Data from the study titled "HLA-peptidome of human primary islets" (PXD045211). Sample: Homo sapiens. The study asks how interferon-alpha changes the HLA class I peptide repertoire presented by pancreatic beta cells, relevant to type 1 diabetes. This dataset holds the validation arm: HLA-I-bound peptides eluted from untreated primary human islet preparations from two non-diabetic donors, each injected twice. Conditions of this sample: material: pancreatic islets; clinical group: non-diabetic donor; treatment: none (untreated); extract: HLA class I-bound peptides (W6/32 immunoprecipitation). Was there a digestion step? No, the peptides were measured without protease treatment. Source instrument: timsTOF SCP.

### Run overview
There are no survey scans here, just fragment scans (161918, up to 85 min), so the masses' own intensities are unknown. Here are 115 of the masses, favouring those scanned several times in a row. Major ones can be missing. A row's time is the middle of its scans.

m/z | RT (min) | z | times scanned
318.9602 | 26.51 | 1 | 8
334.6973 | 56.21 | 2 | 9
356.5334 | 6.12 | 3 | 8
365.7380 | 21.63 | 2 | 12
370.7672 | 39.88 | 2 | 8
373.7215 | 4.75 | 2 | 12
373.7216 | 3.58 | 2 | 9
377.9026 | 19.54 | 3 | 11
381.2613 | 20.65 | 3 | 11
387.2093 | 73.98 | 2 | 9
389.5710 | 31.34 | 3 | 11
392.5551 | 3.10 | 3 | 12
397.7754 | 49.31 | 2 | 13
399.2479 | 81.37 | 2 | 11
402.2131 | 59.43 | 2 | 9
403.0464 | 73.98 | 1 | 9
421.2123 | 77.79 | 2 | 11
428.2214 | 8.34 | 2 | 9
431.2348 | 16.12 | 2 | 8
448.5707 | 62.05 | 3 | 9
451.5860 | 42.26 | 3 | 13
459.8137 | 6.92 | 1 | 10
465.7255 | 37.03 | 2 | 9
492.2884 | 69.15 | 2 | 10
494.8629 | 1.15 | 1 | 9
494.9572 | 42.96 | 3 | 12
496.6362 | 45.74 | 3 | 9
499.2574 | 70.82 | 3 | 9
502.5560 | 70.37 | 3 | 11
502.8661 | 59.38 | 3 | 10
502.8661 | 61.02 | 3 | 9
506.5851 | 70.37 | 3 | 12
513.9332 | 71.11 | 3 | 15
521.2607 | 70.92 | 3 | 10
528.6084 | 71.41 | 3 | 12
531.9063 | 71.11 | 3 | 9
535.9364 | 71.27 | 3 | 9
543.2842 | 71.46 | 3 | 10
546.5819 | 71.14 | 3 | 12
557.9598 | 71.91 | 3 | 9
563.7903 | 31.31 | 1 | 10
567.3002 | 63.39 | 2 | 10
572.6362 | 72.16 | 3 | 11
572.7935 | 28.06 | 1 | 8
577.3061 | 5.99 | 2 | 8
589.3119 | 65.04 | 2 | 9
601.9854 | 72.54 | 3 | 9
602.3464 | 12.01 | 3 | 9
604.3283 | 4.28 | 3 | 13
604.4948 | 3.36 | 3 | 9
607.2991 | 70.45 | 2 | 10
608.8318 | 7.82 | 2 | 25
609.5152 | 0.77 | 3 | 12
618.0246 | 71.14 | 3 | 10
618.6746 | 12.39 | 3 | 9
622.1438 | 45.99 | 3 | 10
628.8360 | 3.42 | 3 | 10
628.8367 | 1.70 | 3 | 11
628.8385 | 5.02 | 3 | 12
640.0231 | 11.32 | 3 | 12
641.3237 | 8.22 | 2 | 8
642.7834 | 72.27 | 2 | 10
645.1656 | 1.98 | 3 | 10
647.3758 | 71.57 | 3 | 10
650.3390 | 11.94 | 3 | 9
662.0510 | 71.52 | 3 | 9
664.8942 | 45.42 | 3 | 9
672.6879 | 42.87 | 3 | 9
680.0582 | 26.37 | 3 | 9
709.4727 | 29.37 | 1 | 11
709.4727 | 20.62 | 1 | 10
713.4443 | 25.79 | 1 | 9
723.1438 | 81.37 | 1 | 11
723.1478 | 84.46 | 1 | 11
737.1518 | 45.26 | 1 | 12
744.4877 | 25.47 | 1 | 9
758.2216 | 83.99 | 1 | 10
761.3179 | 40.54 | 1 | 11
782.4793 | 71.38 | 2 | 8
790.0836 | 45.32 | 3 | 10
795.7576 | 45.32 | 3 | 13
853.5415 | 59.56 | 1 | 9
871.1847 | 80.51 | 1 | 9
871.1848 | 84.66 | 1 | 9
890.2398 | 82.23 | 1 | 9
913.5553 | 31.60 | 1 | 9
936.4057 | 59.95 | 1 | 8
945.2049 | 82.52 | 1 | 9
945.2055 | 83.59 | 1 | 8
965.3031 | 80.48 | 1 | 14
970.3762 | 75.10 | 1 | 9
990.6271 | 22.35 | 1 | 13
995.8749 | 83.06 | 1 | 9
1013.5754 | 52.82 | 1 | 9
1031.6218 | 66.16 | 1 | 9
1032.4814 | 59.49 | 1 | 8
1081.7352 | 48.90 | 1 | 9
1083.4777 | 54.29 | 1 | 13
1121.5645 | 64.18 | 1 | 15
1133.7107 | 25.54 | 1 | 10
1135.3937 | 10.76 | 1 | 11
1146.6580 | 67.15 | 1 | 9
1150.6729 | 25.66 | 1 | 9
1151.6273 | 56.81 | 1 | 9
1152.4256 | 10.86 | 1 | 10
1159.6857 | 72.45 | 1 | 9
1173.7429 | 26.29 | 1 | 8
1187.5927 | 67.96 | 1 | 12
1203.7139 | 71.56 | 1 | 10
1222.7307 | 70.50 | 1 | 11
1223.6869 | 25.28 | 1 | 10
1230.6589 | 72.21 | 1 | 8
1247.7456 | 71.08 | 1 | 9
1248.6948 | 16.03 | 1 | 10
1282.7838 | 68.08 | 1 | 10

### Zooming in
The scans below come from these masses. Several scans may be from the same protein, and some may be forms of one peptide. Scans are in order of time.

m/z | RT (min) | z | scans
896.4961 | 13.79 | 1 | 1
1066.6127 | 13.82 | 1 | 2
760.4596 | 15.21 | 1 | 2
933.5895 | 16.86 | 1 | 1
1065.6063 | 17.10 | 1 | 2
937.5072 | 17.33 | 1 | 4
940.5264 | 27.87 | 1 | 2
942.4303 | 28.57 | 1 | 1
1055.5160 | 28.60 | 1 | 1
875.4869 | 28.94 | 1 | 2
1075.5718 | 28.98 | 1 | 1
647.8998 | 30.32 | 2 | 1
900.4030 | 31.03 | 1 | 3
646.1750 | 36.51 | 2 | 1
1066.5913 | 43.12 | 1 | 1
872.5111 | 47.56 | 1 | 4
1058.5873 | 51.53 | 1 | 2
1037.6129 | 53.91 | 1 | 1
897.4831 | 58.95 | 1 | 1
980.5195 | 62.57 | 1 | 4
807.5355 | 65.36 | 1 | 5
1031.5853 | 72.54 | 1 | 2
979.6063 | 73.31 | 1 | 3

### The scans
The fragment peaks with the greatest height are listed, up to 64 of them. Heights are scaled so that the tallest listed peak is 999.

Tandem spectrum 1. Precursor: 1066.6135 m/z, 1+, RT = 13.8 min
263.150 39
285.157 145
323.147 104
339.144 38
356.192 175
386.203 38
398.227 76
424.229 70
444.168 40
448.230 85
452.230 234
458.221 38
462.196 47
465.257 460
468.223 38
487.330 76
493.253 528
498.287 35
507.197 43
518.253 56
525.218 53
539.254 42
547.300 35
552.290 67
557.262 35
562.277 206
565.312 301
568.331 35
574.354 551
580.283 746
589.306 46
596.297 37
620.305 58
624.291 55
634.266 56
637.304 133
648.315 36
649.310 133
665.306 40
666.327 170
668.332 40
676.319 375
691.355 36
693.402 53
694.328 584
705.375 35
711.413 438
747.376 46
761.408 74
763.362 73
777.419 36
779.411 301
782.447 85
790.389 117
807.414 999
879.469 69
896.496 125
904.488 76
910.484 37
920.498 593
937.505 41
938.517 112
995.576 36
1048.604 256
Sequence: AVNAHSNILK [high, 99%]
Annotation:
b3	285.157
internal NAH	323.147
internal HSN	339.144
b4	356.192
internal HSNI	452.230
a5	465.257
y4	487.330
b5	493.253
a6	552.290
b6-H2O	562.277
y5	574.354
b6	580.283
a7	666.327
b7-H2O	676.319
y6-H2O	693.402
b7	694.328
y6	711.413
a8	779.411
y7	782.447
b8-NH3	790.389
b8	807.414
y8-NH3	879.469
y8	896.496
b9	920.498
y9	995.576
parent-H2O	1048.604

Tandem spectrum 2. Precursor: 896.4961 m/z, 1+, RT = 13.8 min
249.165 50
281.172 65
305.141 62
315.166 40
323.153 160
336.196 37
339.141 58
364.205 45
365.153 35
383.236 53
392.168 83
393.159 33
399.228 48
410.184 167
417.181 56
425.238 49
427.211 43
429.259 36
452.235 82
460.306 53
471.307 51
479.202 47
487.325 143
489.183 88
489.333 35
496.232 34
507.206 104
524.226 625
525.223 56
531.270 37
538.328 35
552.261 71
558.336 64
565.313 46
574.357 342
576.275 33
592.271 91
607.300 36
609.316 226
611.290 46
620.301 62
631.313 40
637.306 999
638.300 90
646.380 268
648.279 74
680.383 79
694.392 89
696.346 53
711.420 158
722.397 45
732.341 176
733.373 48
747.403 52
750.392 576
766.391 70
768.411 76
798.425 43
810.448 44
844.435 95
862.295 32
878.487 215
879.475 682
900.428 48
Against scan 1, the neutral mass is about 170.12 Da lighter. Shared peaks include that scan's y4, y5 and y6. Shifted by that mass: that scan's b8 to 637.306 (b6 here), b9 to 750.392 (b7 here).
Sequence: NAHSNILK [high, 99%]
Annotation:
internal SNI	315.166
b3	323.153
internal HSN	339.141
b4-H2O	392.168
b4-NH3	393.159
b4	410.184
internal HSNI	452.235
y4	487.325
a5	496.232
b5-NH3	507.206
b5	524.226
b5 isotope	525.223
y5	574.357
a6	609.316
b6	637.306
b6 isotope	638.300
y6-NH3	694.392
y6	711.420
a7	722.397
b7-NH3	733.373
b7	750.392
parent-H2O	878.487
parent-NH3	879.475

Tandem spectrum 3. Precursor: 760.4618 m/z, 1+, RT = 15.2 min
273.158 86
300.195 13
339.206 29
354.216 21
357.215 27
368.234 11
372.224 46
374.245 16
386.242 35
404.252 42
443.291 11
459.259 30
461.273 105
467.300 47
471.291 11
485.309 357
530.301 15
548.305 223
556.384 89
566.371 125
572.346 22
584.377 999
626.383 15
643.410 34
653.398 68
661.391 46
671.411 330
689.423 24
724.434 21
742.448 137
Sequence: VLSGKVSA [high, 99%]
Annotation:
internal SGK	273.158
b3	300.195
b4-H2O	339.206
b4	357.215
internal SGKV	372.224
y4-H2O	386.242
y4	404.252
y5	461.273
b5-H2O	467.300
b5	485.309
y6-H2O	530.301
y6	548.305
a6	556.384
b6-H2O	566.371
b6	584.377
a7	643.410
b7-H2O	653.398
y7	661.391
b7	671.411
parent-H2O	742.448

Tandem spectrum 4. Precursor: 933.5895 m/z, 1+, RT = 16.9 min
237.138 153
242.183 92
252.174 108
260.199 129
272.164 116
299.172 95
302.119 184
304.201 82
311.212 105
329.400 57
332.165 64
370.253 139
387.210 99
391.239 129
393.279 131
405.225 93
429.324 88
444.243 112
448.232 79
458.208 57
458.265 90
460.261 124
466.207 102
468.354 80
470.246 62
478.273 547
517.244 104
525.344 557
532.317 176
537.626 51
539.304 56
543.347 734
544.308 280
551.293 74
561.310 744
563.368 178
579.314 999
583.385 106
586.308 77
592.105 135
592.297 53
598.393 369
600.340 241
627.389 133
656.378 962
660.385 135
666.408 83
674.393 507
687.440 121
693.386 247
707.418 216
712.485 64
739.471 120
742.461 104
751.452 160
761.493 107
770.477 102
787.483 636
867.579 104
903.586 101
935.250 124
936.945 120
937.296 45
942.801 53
Sequence: LLKTSMLK [high, 99%]
Annotation:
y2-H2O	242.183
y2	260.199
internal SML	332.165
y3	391.239
internal KTSM	448.232
y4-H2O	460.261
y4	478.273
b5-H2O	525.344
b5	543.347
y5-H2O	561.310
y5	579.314
b6-H2O	656.378
b6	674.393
y6	707.418
b7	787.483

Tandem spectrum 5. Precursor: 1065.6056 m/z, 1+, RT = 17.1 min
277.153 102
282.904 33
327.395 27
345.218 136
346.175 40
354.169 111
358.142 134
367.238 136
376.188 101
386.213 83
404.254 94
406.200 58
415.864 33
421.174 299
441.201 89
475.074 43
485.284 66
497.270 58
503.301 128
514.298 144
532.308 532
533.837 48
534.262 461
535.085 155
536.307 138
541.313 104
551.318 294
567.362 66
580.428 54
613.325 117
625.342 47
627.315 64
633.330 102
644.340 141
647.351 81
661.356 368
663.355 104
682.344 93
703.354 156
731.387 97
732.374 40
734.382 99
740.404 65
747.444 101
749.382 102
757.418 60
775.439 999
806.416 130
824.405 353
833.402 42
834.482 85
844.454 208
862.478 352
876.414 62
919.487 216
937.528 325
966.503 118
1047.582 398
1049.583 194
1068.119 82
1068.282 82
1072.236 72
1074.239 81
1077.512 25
Sequence: KLYEQLSGK [high, 99%]
Annotation:
internal LY	277.153
y4	404.254
internal LYE	406.200
internal YEQ	421.174
y5-H2O	514.298
y5	532.308
internal LYEQ	534.262
b5-H2O	644.340
y6	661.356
a6	747.444
b6-H2O	757.418
b6	775.439
y7-H2O	806.416
y7	824.405
a7	834.482
b7-H2O	844.454
b7	862.478
b8	919.487
y8	937.528
parent-H2O	1047.582

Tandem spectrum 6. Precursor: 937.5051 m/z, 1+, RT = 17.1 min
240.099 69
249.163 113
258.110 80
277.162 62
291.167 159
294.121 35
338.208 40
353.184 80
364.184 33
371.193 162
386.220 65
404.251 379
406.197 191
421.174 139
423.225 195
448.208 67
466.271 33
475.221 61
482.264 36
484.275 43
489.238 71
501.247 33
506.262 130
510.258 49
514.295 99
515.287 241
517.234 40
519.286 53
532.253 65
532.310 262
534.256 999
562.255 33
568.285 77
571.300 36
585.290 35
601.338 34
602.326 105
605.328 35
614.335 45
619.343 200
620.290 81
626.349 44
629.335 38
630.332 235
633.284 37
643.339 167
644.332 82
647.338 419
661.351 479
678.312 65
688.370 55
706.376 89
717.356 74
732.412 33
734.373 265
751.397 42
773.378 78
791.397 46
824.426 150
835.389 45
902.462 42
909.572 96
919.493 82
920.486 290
Relative to scan 5, the neutral mass is about 128.10 Da lighter. Shared peaks include that scan's y4, y5 and y6. Moved by the same mass: that scan's b6 to 647.338 (b5 here), b7 to 734.373 (b6 here), b8 to 791.397 (b7 here).
Sequence: LYEQLSGK [high, 99%]
Annotation:
internal EQ-H2O	240.099
a2	249.163
internal EQ	258.110
y3	291.167
internal EQL-H2O	353.184
internal EQL	371.193
y4	404.251
b3	406.197
internal YEQ	421.174
a4	506.262
y5-H2O	514.295
y5-NH3	515.287
b4-NH3	517.234
y5	532.310
b4	534.256
a5	619.343
b5-H2O	629.335
y6-H2O	643.339
y6-NH3	644.332
b5	647.338
y6	661.351
a6	706.376
b6-NH3	717.356
b6	734.373
b7-H2O	773.378
b7	791.397
y7	824.426
parent-H2O	919.493
parent-NH3	920.486

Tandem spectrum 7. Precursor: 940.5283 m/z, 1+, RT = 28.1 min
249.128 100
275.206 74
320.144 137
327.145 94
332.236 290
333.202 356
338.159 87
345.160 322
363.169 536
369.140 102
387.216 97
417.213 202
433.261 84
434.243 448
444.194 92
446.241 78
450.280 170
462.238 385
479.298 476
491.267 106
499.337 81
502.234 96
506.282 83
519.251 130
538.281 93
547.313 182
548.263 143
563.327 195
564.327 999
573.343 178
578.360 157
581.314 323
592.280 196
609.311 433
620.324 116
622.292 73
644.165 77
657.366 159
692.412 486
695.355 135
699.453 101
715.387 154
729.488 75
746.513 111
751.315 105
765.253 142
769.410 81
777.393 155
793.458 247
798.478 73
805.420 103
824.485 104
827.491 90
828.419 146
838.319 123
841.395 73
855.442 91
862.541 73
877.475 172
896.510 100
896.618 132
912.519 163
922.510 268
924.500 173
Sequence: FTNVFGKK [high, 99%]
Annotation:
b2	249.128
y2	275.206
y3	332.236
b3	363.169
a4	434.243
b4	462.238
y4	479.298
y5	578.360
a5	581.314
b5-NH3	592.280
b5	609.311
y6	692.412
b7-NH3	777.393
y7	793.458
parent-H2O	922.510

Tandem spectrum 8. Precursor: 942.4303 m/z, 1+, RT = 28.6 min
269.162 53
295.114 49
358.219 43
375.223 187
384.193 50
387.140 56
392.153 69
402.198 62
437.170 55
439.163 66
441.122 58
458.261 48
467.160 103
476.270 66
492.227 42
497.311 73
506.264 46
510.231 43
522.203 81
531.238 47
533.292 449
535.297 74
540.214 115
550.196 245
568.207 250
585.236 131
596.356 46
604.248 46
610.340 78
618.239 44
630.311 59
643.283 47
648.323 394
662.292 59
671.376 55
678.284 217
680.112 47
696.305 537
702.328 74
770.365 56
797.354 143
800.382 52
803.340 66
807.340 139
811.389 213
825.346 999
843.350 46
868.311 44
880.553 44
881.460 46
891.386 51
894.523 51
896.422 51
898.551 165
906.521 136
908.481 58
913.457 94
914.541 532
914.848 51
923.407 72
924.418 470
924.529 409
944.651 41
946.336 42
Sequence: MYDGTKEV [high, 99%]
Annotation:
b2	295.114
y3	375.223
internal DGTK	402.198
internal YDGT	437.170
a4	439.163
y4-H2O	458.261
b4	467.160
y4	476.270
y5	533.292
a5	540.214
b5-H2O	550.196
b5	568.207
y6-H2O	630.311
y6	648.323
b6-H2O	678.284
b6	696.305
a7	797.354
b7-H2O	807.340
y7	811.389
b7	825.346
parent-H2O	924.418

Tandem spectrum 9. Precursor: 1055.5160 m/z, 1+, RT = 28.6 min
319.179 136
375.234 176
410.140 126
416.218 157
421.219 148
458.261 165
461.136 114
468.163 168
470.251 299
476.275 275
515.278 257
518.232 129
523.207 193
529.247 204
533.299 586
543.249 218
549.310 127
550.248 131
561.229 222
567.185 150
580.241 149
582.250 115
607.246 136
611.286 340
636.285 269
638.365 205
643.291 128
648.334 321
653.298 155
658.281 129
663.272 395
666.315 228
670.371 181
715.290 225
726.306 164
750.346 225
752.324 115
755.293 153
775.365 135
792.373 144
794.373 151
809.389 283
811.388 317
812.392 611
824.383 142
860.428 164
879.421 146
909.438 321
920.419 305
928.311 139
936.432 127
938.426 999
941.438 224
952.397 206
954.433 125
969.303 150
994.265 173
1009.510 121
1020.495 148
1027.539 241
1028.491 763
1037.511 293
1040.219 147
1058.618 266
Against scan 8, the neutral mass is about 113.09 Da heavier. Shared peaks include scan 8's y4, y5, y6 and y7. Moved by the same mass: that scan's b4 to 580.241 (b5 here), b6 to 809.389 (b7 here), b7 to 938.426 (b8 here).
Sequence: LMYDGTKEV [high, 99%]
Annotation:
y3	375.234
internal MYD	410.140
internal GTKE	416.218
y4-H2O	458.261
y4	476.275
y5-H2O	515.278
b4	523.207
y5	533.299
b5	580.241
y6	648.334
b6-H2O	663.272
b7-NH3	792.373
y7-NH3	794.373
b7	809.389
y7	811.388
b8-H2O	920.419
b8	938.426
parent-H2O	1037.511

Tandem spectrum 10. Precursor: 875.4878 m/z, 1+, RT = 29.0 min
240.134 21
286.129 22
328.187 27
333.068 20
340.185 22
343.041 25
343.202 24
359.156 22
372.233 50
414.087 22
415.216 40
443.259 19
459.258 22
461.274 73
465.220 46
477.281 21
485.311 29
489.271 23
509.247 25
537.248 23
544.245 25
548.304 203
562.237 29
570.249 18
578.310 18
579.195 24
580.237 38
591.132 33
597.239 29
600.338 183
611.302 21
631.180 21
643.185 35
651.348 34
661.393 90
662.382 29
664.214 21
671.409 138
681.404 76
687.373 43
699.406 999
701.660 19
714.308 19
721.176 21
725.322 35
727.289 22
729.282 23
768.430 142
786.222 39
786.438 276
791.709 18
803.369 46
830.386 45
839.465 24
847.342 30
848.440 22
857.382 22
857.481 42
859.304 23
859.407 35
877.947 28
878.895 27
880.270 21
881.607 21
Compared with scan 3, this peptide measures about 115.03 Da heavier. The peaks in common include scan 3's y5, y6 and y7. Moved by the same mass: that scan's b3 to 415.216 (b4 here), b5 to 600.338 (b6 here), b6 to 699.406 (b7 here), b7 to 786.438 (b8 here).
Sequence: DVLSGKVSA [high, 99%]
Annotation:
b3	328.187
b4	415.216
y5-H2O	443.259
y5	461.274
y6	548.304
b6	600.338
y7	661.393
a7	671.409
b7-H2O	681.404
b7	699.406
b8-H2O	768.430
b8	786.438
parent-H2O	857.481

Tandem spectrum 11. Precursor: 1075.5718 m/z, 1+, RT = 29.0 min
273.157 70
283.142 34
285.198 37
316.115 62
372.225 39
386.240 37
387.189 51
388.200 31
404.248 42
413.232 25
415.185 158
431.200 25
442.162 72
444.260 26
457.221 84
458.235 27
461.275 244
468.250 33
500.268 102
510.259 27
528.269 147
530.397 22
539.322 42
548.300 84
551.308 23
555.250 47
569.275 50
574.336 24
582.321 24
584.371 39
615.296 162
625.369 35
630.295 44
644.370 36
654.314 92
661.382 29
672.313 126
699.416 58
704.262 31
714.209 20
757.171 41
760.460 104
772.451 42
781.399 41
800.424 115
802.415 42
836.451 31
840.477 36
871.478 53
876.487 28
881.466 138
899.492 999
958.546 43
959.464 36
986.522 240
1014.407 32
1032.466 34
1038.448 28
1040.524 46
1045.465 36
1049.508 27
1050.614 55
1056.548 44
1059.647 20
Compared with scan 10, the neutral mass is about 200.08 Da heavier. Recurring here: scan 10's y5, y6 and y7. Moved by the same mass: that scan's b3 to 528.269 (b5 here), b4 to 615.296 (b6 here), b6 to 800.424 (b8 here), b7 to 899.492 (b9 here), b8 to 986.522 (b10 here).
Sequence: AEDVLSGKVSA [high, 99%]
Annotation:
internal SGK	273.157
internal GKV	285.198
b3	316.115
internal SGKV	372.225
y4-H2O	386.240
a4	387.189
y4	404.248
b4	415.185
y5-NH3	444.260
y5	461.275
a5	500.268
b5-H2O	510.259
b5	528.269
y6	548.300
b6	615.296
y7-NH3	644.370
b7-H2O	654.314
y7	661.382
b7	672.313
y8	760.460
b8	800.424
b9-H2O	881.466
b9	899.492
b10	986.522

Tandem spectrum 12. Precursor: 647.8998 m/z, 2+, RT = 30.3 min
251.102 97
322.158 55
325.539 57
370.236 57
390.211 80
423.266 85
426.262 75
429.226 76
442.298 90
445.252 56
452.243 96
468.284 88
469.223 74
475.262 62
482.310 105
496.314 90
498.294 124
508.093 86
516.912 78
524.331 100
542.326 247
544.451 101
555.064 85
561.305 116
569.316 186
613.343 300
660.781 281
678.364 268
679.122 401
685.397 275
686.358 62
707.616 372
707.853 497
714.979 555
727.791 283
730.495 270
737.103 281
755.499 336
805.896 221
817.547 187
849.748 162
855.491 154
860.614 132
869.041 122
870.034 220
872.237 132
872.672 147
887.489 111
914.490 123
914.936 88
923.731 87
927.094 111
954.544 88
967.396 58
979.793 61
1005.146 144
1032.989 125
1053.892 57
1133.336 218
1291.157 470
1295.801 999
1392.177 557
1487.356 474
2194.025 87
Sequence: unidentified

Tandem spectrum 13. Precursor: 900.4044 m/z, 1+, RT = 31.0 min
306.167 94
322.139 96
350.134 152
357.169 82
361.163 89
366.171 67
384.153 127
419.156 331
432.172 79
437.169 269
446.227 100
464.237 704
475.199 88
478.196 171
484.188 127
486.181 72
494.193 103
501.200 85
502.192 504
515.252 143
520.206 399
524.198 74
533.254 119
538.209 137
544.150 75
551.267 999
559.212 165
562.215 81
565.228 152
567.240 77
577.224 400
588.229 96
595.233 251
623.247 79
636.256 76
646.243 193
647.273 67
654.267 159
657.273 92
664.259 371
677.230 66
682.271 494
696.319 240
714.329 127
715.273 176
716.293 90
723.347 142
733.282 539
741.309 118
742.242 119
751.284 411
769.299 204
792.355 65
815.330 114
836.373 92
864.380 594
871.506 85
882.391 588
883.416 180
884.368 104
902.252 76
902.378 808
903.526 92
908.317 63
Sequence: DAYSTGSSL [high, 99%]
Annotation:
y3	306.167
a3	322.139
b3	350.134
b4-H2O	419.156
b4	437.169
y5-H2O	446.227
y5	464.237
b5-H2O	520.206
y6-H2O	533.254
b5	538.209
y6	551.267
a6	567.240
b6-H2O	577.224
b6	595.233
a7	654.267
b7-H2O	664.259
b7	682.271
y7-H2O	696.319
y7	714.329
a8	741.309
b8-H2O	751.284
b8	769.299
parent-H2O	882.391

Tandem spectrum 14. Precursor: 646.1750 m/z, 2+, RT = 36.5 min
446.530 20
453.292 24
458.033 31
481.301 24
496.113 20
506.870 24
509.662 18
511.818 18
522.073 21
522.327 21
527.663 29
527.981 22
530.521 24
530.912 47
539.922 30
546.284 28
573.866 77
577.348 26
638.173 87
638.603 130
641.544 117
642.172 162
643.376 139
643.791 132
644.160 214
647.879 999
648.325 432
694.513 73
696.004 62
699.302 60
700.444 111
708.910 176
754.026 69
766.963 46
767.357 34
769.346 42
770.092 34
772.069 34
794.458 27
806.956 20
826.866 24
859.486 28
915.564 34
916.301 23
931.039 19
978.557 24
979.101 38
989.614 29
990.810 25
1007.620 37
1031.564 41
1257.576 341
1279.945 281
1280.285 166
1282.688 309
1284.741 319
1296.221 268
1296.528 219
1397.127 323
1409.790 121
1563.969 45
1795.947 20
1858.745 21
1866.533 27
Sequence: none found

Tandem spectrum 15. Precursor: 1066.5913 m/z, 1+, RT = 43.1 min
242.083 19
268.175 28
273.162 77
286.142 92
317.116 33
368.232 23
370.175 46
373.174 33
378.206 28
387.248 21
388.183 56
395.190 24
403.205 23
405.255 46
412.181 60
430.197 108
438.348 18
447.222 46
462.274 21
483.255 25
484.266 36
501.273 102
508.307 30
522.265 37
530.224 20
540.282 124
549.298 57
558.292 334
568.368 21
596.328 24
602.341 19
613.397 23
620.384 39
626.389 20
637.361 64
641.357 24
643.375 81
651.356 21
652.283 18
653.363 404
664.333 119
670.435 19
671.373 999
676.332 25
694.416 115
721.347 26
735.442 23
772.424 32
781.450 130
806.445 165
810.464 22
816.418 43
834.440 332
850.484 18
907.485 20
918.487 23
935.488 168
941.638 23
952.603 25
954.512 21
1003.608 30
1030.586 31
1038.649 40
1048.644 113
Sequence: GLDSGKLYTL [high, 99%]
Annotation:
internal SGK	273.162
b3	286.142
b4	373.174
y3-H2O	378.206
internal DSGK	388.183
internal KLY	405.255
b5-H2O	412.181
b5	430.197
internal GKLY	462.274
b6-H2O	540.282
b6	558.292
a7	643.375
b7-H2O	653.363
b7	671.373
y6	694.416
y7	781.450
a8	806.445
b8	834.440
a9	907.485
b9	935.488

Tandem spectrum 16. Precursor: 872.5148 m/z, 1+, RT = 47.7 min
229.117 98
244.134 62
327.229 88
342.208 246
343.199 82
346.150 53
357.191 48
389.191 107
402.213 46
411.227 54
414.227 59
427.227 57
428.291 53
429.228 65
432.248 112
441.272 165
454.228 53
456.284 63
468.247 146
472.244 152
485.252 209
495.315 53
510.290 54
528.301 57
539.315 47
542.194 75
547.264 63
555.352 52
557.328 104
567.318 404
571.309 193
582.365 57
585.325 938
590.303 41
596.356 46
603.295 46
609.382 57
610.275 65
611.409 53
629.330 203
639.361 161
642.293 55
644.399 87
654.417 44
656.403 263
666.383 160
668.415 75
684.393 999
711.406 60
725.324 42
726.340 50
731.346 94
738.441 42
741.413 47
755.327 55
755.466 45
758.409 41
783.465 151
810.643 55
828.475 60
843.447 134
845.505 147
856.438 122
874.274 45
Sequence: VELVSGVVA [high, 99%]
Annotation:
b2	229.117
internal VSG	244.134
b3	342.208
internal VSGV	343.199
y5-H2O	414.227
y5	432.248
b4	441.272
b5-H2O	510.290
b5	528.301
a6	557.328
b6-H2O	567.318
b6	585.325
y7	644.399
a7	656.403
b7-H2O	666.383
b7	684.393
a8	755.466
b8	783.465

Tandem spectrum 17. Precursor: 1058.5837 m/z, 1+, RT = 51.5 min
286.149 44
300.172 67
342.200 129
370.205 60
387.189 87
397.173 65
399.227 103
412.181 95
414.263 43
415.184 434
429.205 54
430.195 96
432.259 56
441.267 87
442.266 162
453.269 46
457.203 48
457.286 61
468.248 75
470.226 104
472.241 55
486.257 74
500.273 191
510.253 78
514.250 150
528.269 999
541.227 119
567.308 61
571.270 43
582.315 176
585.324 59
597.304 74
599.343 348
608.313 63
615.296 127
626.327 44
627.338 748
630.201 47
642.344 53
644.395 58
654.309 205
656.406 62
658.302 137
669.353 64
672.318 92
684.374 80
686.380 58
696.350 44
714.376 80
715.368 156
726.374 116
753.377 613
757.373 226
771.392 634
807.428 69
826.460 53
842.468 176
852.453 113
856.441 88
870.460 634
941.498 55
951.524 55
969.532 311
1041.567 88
Compared with scan 16, the neutral mass is about 186.07 Da heavier. Recurring here: that scan's y7. Shifted by that mass: scan 16's b2 to 415.184 (b4 here), b3 to 528.269 (b5 here), b4 to 627.338 (b6 here), b5 to 714.376 (b7 here), b6 to 771.392 (b8 here).
Sequence: GEVELVSGVVA [high, 99%]
Annotation:
internal VEL	342.200
a4	387.189
b4	415.184
internal VELV	441.267
a5	500.273
b5-H2O	510.253
b5	528.269
a6	599.343
b6	627.338
y7	644.395
a7	686.380
b7	714.376
b8-H2O	753.377
b8	771.392
a9	842.468
b9-H2O	852.453
b9	870.460
b10-H2O	951.524
b10	969.532

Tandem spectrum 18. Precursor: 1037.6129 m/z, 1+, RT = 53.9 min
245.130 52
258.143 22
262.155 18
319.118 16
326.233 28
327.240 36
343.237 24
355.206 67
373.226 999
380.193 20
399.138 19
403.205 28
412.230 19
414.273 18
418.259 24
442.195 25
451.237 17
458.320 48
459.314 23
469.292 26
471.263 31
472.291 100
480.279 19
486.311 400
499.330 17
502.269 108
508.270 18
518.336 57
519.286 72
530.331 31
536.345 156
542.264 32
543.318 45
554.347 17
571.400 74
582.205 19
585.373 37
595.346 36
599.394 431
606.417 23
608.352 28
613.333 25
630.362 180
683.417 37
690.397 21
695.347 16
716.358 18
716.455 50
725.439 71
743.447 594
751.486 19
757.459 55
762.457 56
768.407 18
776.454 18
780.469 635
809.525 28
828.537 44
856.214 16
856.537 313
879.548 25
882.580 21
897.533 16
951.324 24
Sequence: SAVPFKILY [high, 99%]
Annotation:
internal PF	245.130
b3	258.143
b4	355.206
internal PFK	373.226
internal VPFK	472.291
internal PFKI	486.311
b5	502.269
y4-H2O	518.336
y4	536.345
internal PFKIL	599.394
b6-NH3	613.333
b6	630.362
y5	683.417
b7-H2O	725.439
b7	743.447
y6	780.469
a8	828.537
b8	856.537
y7	879.548

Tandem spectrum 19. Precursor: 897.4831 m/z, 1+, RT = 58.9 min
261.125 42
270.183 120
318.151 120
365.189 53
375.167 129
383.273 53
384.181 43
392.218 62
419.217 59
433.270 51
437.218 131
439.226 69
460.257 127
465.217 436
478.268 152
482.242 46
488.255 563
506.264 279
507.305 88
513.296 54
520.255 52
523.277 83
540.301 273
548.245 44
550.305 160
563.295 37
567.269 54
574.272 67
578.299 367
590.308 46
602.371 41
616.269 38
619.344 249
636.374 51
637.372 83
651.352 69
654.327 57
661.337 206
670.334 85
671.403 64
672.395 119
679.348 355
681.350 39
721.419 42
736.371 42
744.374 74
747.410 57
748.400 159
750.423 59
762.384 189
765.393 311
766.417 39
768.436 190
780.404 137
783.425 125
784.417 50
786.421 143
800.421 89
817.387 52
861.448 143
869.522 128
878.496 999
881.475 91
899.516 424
Sequence: PYGFLTTV [high, 98%]
Annotation:
b2	261.125
b3	318.151
y4	433.270
a4	437.218
b4	465.217
a5	550.305
b5	578.299
y6-H2O	619.344
y6	637.372
a6	651.352
b6-H2O	661.337
b6	679.348
b7-H2O	762.384
b7	780.404
y7	800.421

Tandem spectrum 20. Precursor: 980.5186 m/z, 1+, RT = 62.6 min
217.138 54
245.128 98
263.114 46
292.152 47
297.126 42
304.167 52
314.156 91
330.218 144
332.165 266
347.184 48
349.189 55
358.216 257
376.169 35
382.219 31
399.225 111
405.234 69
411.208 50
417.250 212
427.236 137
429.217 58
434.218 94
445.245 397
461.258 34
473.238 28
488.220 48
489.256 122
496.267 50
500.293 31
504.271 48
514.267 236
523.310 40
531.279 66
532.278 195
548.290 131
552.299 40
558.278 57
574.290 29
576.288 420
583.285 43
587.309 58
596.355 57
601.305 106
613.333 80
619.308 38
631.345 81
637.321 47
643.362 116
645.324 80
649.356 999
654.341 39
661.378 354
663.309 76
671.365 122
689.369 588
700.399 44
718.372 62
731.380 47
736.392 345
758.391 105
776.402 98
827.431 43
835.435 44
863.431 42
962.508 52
Sequence: MLSPFISSV [high, 99%]
Annotation:
a2	217.138
b2	245.128
y3	292.152
a3	304.167
b3	332.165
internal PFI	358.216
y4	405.234
b4-H2O	411.208
b4	429.217
internal LSPF	445.245
internal PFISS	532.278
a5	548.290
y5	552.299
b5-H2O	558.278
b5	576.288
y6-H2O	631.345
y6	649.356
a6	661.378
b6-H2O	671.365
b6	689.369
y7-H2O	718.372
y7	736.392
b7-H2O	758.391
b7	776.402
a8	835.435
b8	863.431
parent-H2O	962.508

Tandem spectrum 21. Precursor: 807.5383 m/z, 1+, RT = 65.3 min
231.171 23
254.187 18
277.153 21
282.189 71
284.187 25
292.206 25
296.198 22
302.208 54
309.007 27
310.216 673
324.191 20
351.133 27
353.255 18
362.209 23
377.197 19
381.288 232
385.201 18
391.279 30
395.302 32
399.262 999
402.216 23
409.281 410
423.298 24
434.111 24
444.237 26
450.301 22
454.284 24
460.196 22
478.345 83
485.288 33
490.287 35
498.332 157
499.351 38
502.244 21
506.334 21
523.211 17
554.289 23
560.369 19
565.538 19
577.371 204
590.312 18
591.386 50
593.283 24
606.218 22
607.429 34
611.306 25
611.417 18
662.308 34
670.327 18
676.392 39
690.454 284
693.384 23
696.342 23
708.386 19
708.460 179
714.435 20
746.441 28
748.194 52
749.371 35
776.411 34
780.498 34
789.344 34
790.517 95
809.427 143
Sequence: VPLVPALV [high, 99%]
Annotation:
y2	231.171
y3	302.208
b3	310.216
a4	381.288
y4	399.262
b4	409.281
a5	478.345
y5	498.332
b5	506.334
b6	577.371
internal PLVPAL	591.386
y6	611.417
b7	690.454
y7	708.460
parent-NH3	790.517

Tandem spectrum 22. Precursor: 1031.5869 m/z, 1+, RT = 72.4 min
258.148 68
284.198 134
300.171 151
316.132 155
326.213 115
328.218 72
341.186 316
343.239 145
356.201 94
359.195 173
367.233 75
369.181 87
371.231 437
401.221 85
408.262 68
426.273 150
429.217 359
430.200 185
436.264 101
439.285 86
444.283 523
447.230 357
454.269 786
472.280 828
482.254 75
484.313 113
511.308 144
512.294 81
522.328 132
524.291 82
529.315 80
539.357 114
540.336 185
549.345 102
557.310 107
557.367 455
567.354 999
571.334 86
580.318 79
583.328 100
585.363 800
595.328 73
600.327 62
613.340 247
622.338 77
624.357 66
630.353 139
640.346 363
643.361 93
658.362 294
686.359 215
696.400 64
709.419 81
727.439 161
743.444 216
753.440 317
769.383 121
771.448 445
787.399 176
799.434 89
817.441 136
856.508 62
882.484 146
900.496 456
Sequence: TLSGLLWEL [high, 99%]
Annotation:
internal LSG	258.148
internal GLL	284.198
internal LW	300.171
internal WE	316.132
b4-H2O	341.186
b4	359.195
internal LSGL	371.231
y3-H2O	429.217
a5	444.283
y3	447.230
b5-H2O	454.269
b5	472.280
a6	557.367
b6-H2O	567.354
b6	585.363
a7	743.444
b7-H2O	753.440
b7	771.448
y7-H2O	799.434
y7	817.441
b8-H2O	882.484
b8	900.496

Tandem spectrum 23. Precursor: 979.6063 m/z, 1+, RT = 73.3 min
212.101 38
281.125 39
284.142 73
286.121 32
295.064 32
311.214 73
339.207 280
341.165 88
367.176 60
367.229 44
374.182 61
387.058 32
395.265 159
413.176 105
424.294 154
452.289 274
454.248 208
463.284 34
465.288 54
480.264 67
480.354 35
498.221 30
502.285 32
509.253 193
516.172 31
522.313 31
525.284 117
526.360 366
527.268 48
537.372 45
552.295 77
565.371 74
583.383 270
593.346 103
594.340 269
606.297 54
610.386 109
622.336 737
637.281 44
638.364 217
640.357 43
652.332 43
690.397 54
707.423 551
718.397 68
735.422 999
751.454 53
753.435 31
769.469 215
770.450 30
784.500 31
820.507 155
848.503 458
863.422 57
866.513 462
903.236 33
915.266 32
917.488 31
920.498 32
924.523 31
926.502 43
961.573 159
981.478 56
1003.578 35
Sequence: LPWGPALLI [high, 99%]
Annotation:
internal PW	284.142
internal GPAL	339.207
internal PWG	341.165
internal PALL	395.265
b4	454.248
internal PWGPA	509.253
y5	526.360
y6	583.383
a6	594.340
b6	622.336
a7	707.423
b7	735.422
y7	769.469
a8	820.507
b8	848.503
y8	866.513

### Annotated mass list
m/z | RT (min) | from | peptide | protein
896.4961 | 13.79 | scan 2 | NAHSNILK | IMMT
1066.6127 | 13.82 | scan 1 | AVNAHSNILK | IMMT
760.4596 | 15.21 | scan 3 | VLSGKVSA | EIF3F
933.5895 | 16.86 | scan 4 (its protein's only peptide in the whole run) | LLKTSMLK | OPA1 (rests on one peptide)
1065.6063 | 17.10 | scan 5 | KLYEQLSGK | PEBP1
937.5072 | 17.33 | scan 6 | LYEQLSGK | PEBP1
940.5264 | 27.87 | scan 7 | FTNVFGKK | ANKHD1
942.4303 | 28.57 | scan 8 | MYDGTKEV | IRF6
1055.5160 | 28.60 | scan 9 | LMYDGTKEV | IRF6
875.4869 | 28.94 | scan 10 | DVLSGKVSA | EIF3F
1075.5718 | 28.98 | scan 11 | AEDVLSGKVSA | EIF3F
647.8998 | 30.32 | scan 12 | unlabelled | -
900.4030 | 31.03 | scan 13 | DAYSTGSSL | ASL
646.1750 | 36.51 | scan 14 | unlabelled | -
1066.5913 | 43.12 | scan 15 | GLDSGKLYTL | PEBP1
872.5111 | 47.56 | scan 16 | VELVSGVVA | VAT1
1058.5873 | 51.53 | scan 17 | GEVELVSGVVA | VAT1
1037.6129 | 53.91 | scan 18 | SAVPFKILY | PTPRF
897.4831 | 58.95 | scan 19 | PYGFLTTV | SMIM15
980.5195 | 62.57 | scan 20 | MLSPFISSV | BABAM2
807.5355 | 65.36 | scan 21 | VPLVPALV | PTPRF
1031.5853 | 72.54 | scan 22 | TLSGLLWEL | ASL
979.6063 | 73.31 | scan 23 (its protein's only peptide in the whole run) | LPWGPALLI | SAMD9L (rests on one peptide)

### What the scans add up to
- Scans 1 and 2: 2 peptides of MICOS complex subunit MIC60 (IMMT, Q16891). These scans cover residues 248-257 of its 758 residues.
- Scans 3, 10 and 11: 3 peptides of Eukaryotic translation initiation factor 3 subunit F (EIF3F, O00303). These scans cover residues 290-300 of its 357 residues.
- Scans 5, 6 and 15: 3 peptides of Phosphatidylethanolamine-binding protein 1 (PEBP1, P30086). These scans cover residues 57-66 and 179-187 of its 187 residues.
- Scans 8 and 9: 2 peptides of Interferon regulatory factor 6 (IRF6, O14896). These scans cover residues 95-103 of its 467 residues.
- Scans 13 and 22: 2 peptides of Argininosuccinate lyase (ASL, P04424). These scans cover residues 131-139 and 275-283 of its 464 residues.
- Scans 16 and 17: 2 peptides of Synaptic vesicle membrane protein VAT-1 homolog (VAT1, Q99536). These scans cover residues 333-343 of its 393 residues.
- Scans 18 and 21: 2 peptides of Receptor-type tyrosine-protein phosphatase F (PTPRF, P10586). These scans cover residues 12-19 and 1040-1048 of its 1907 residues.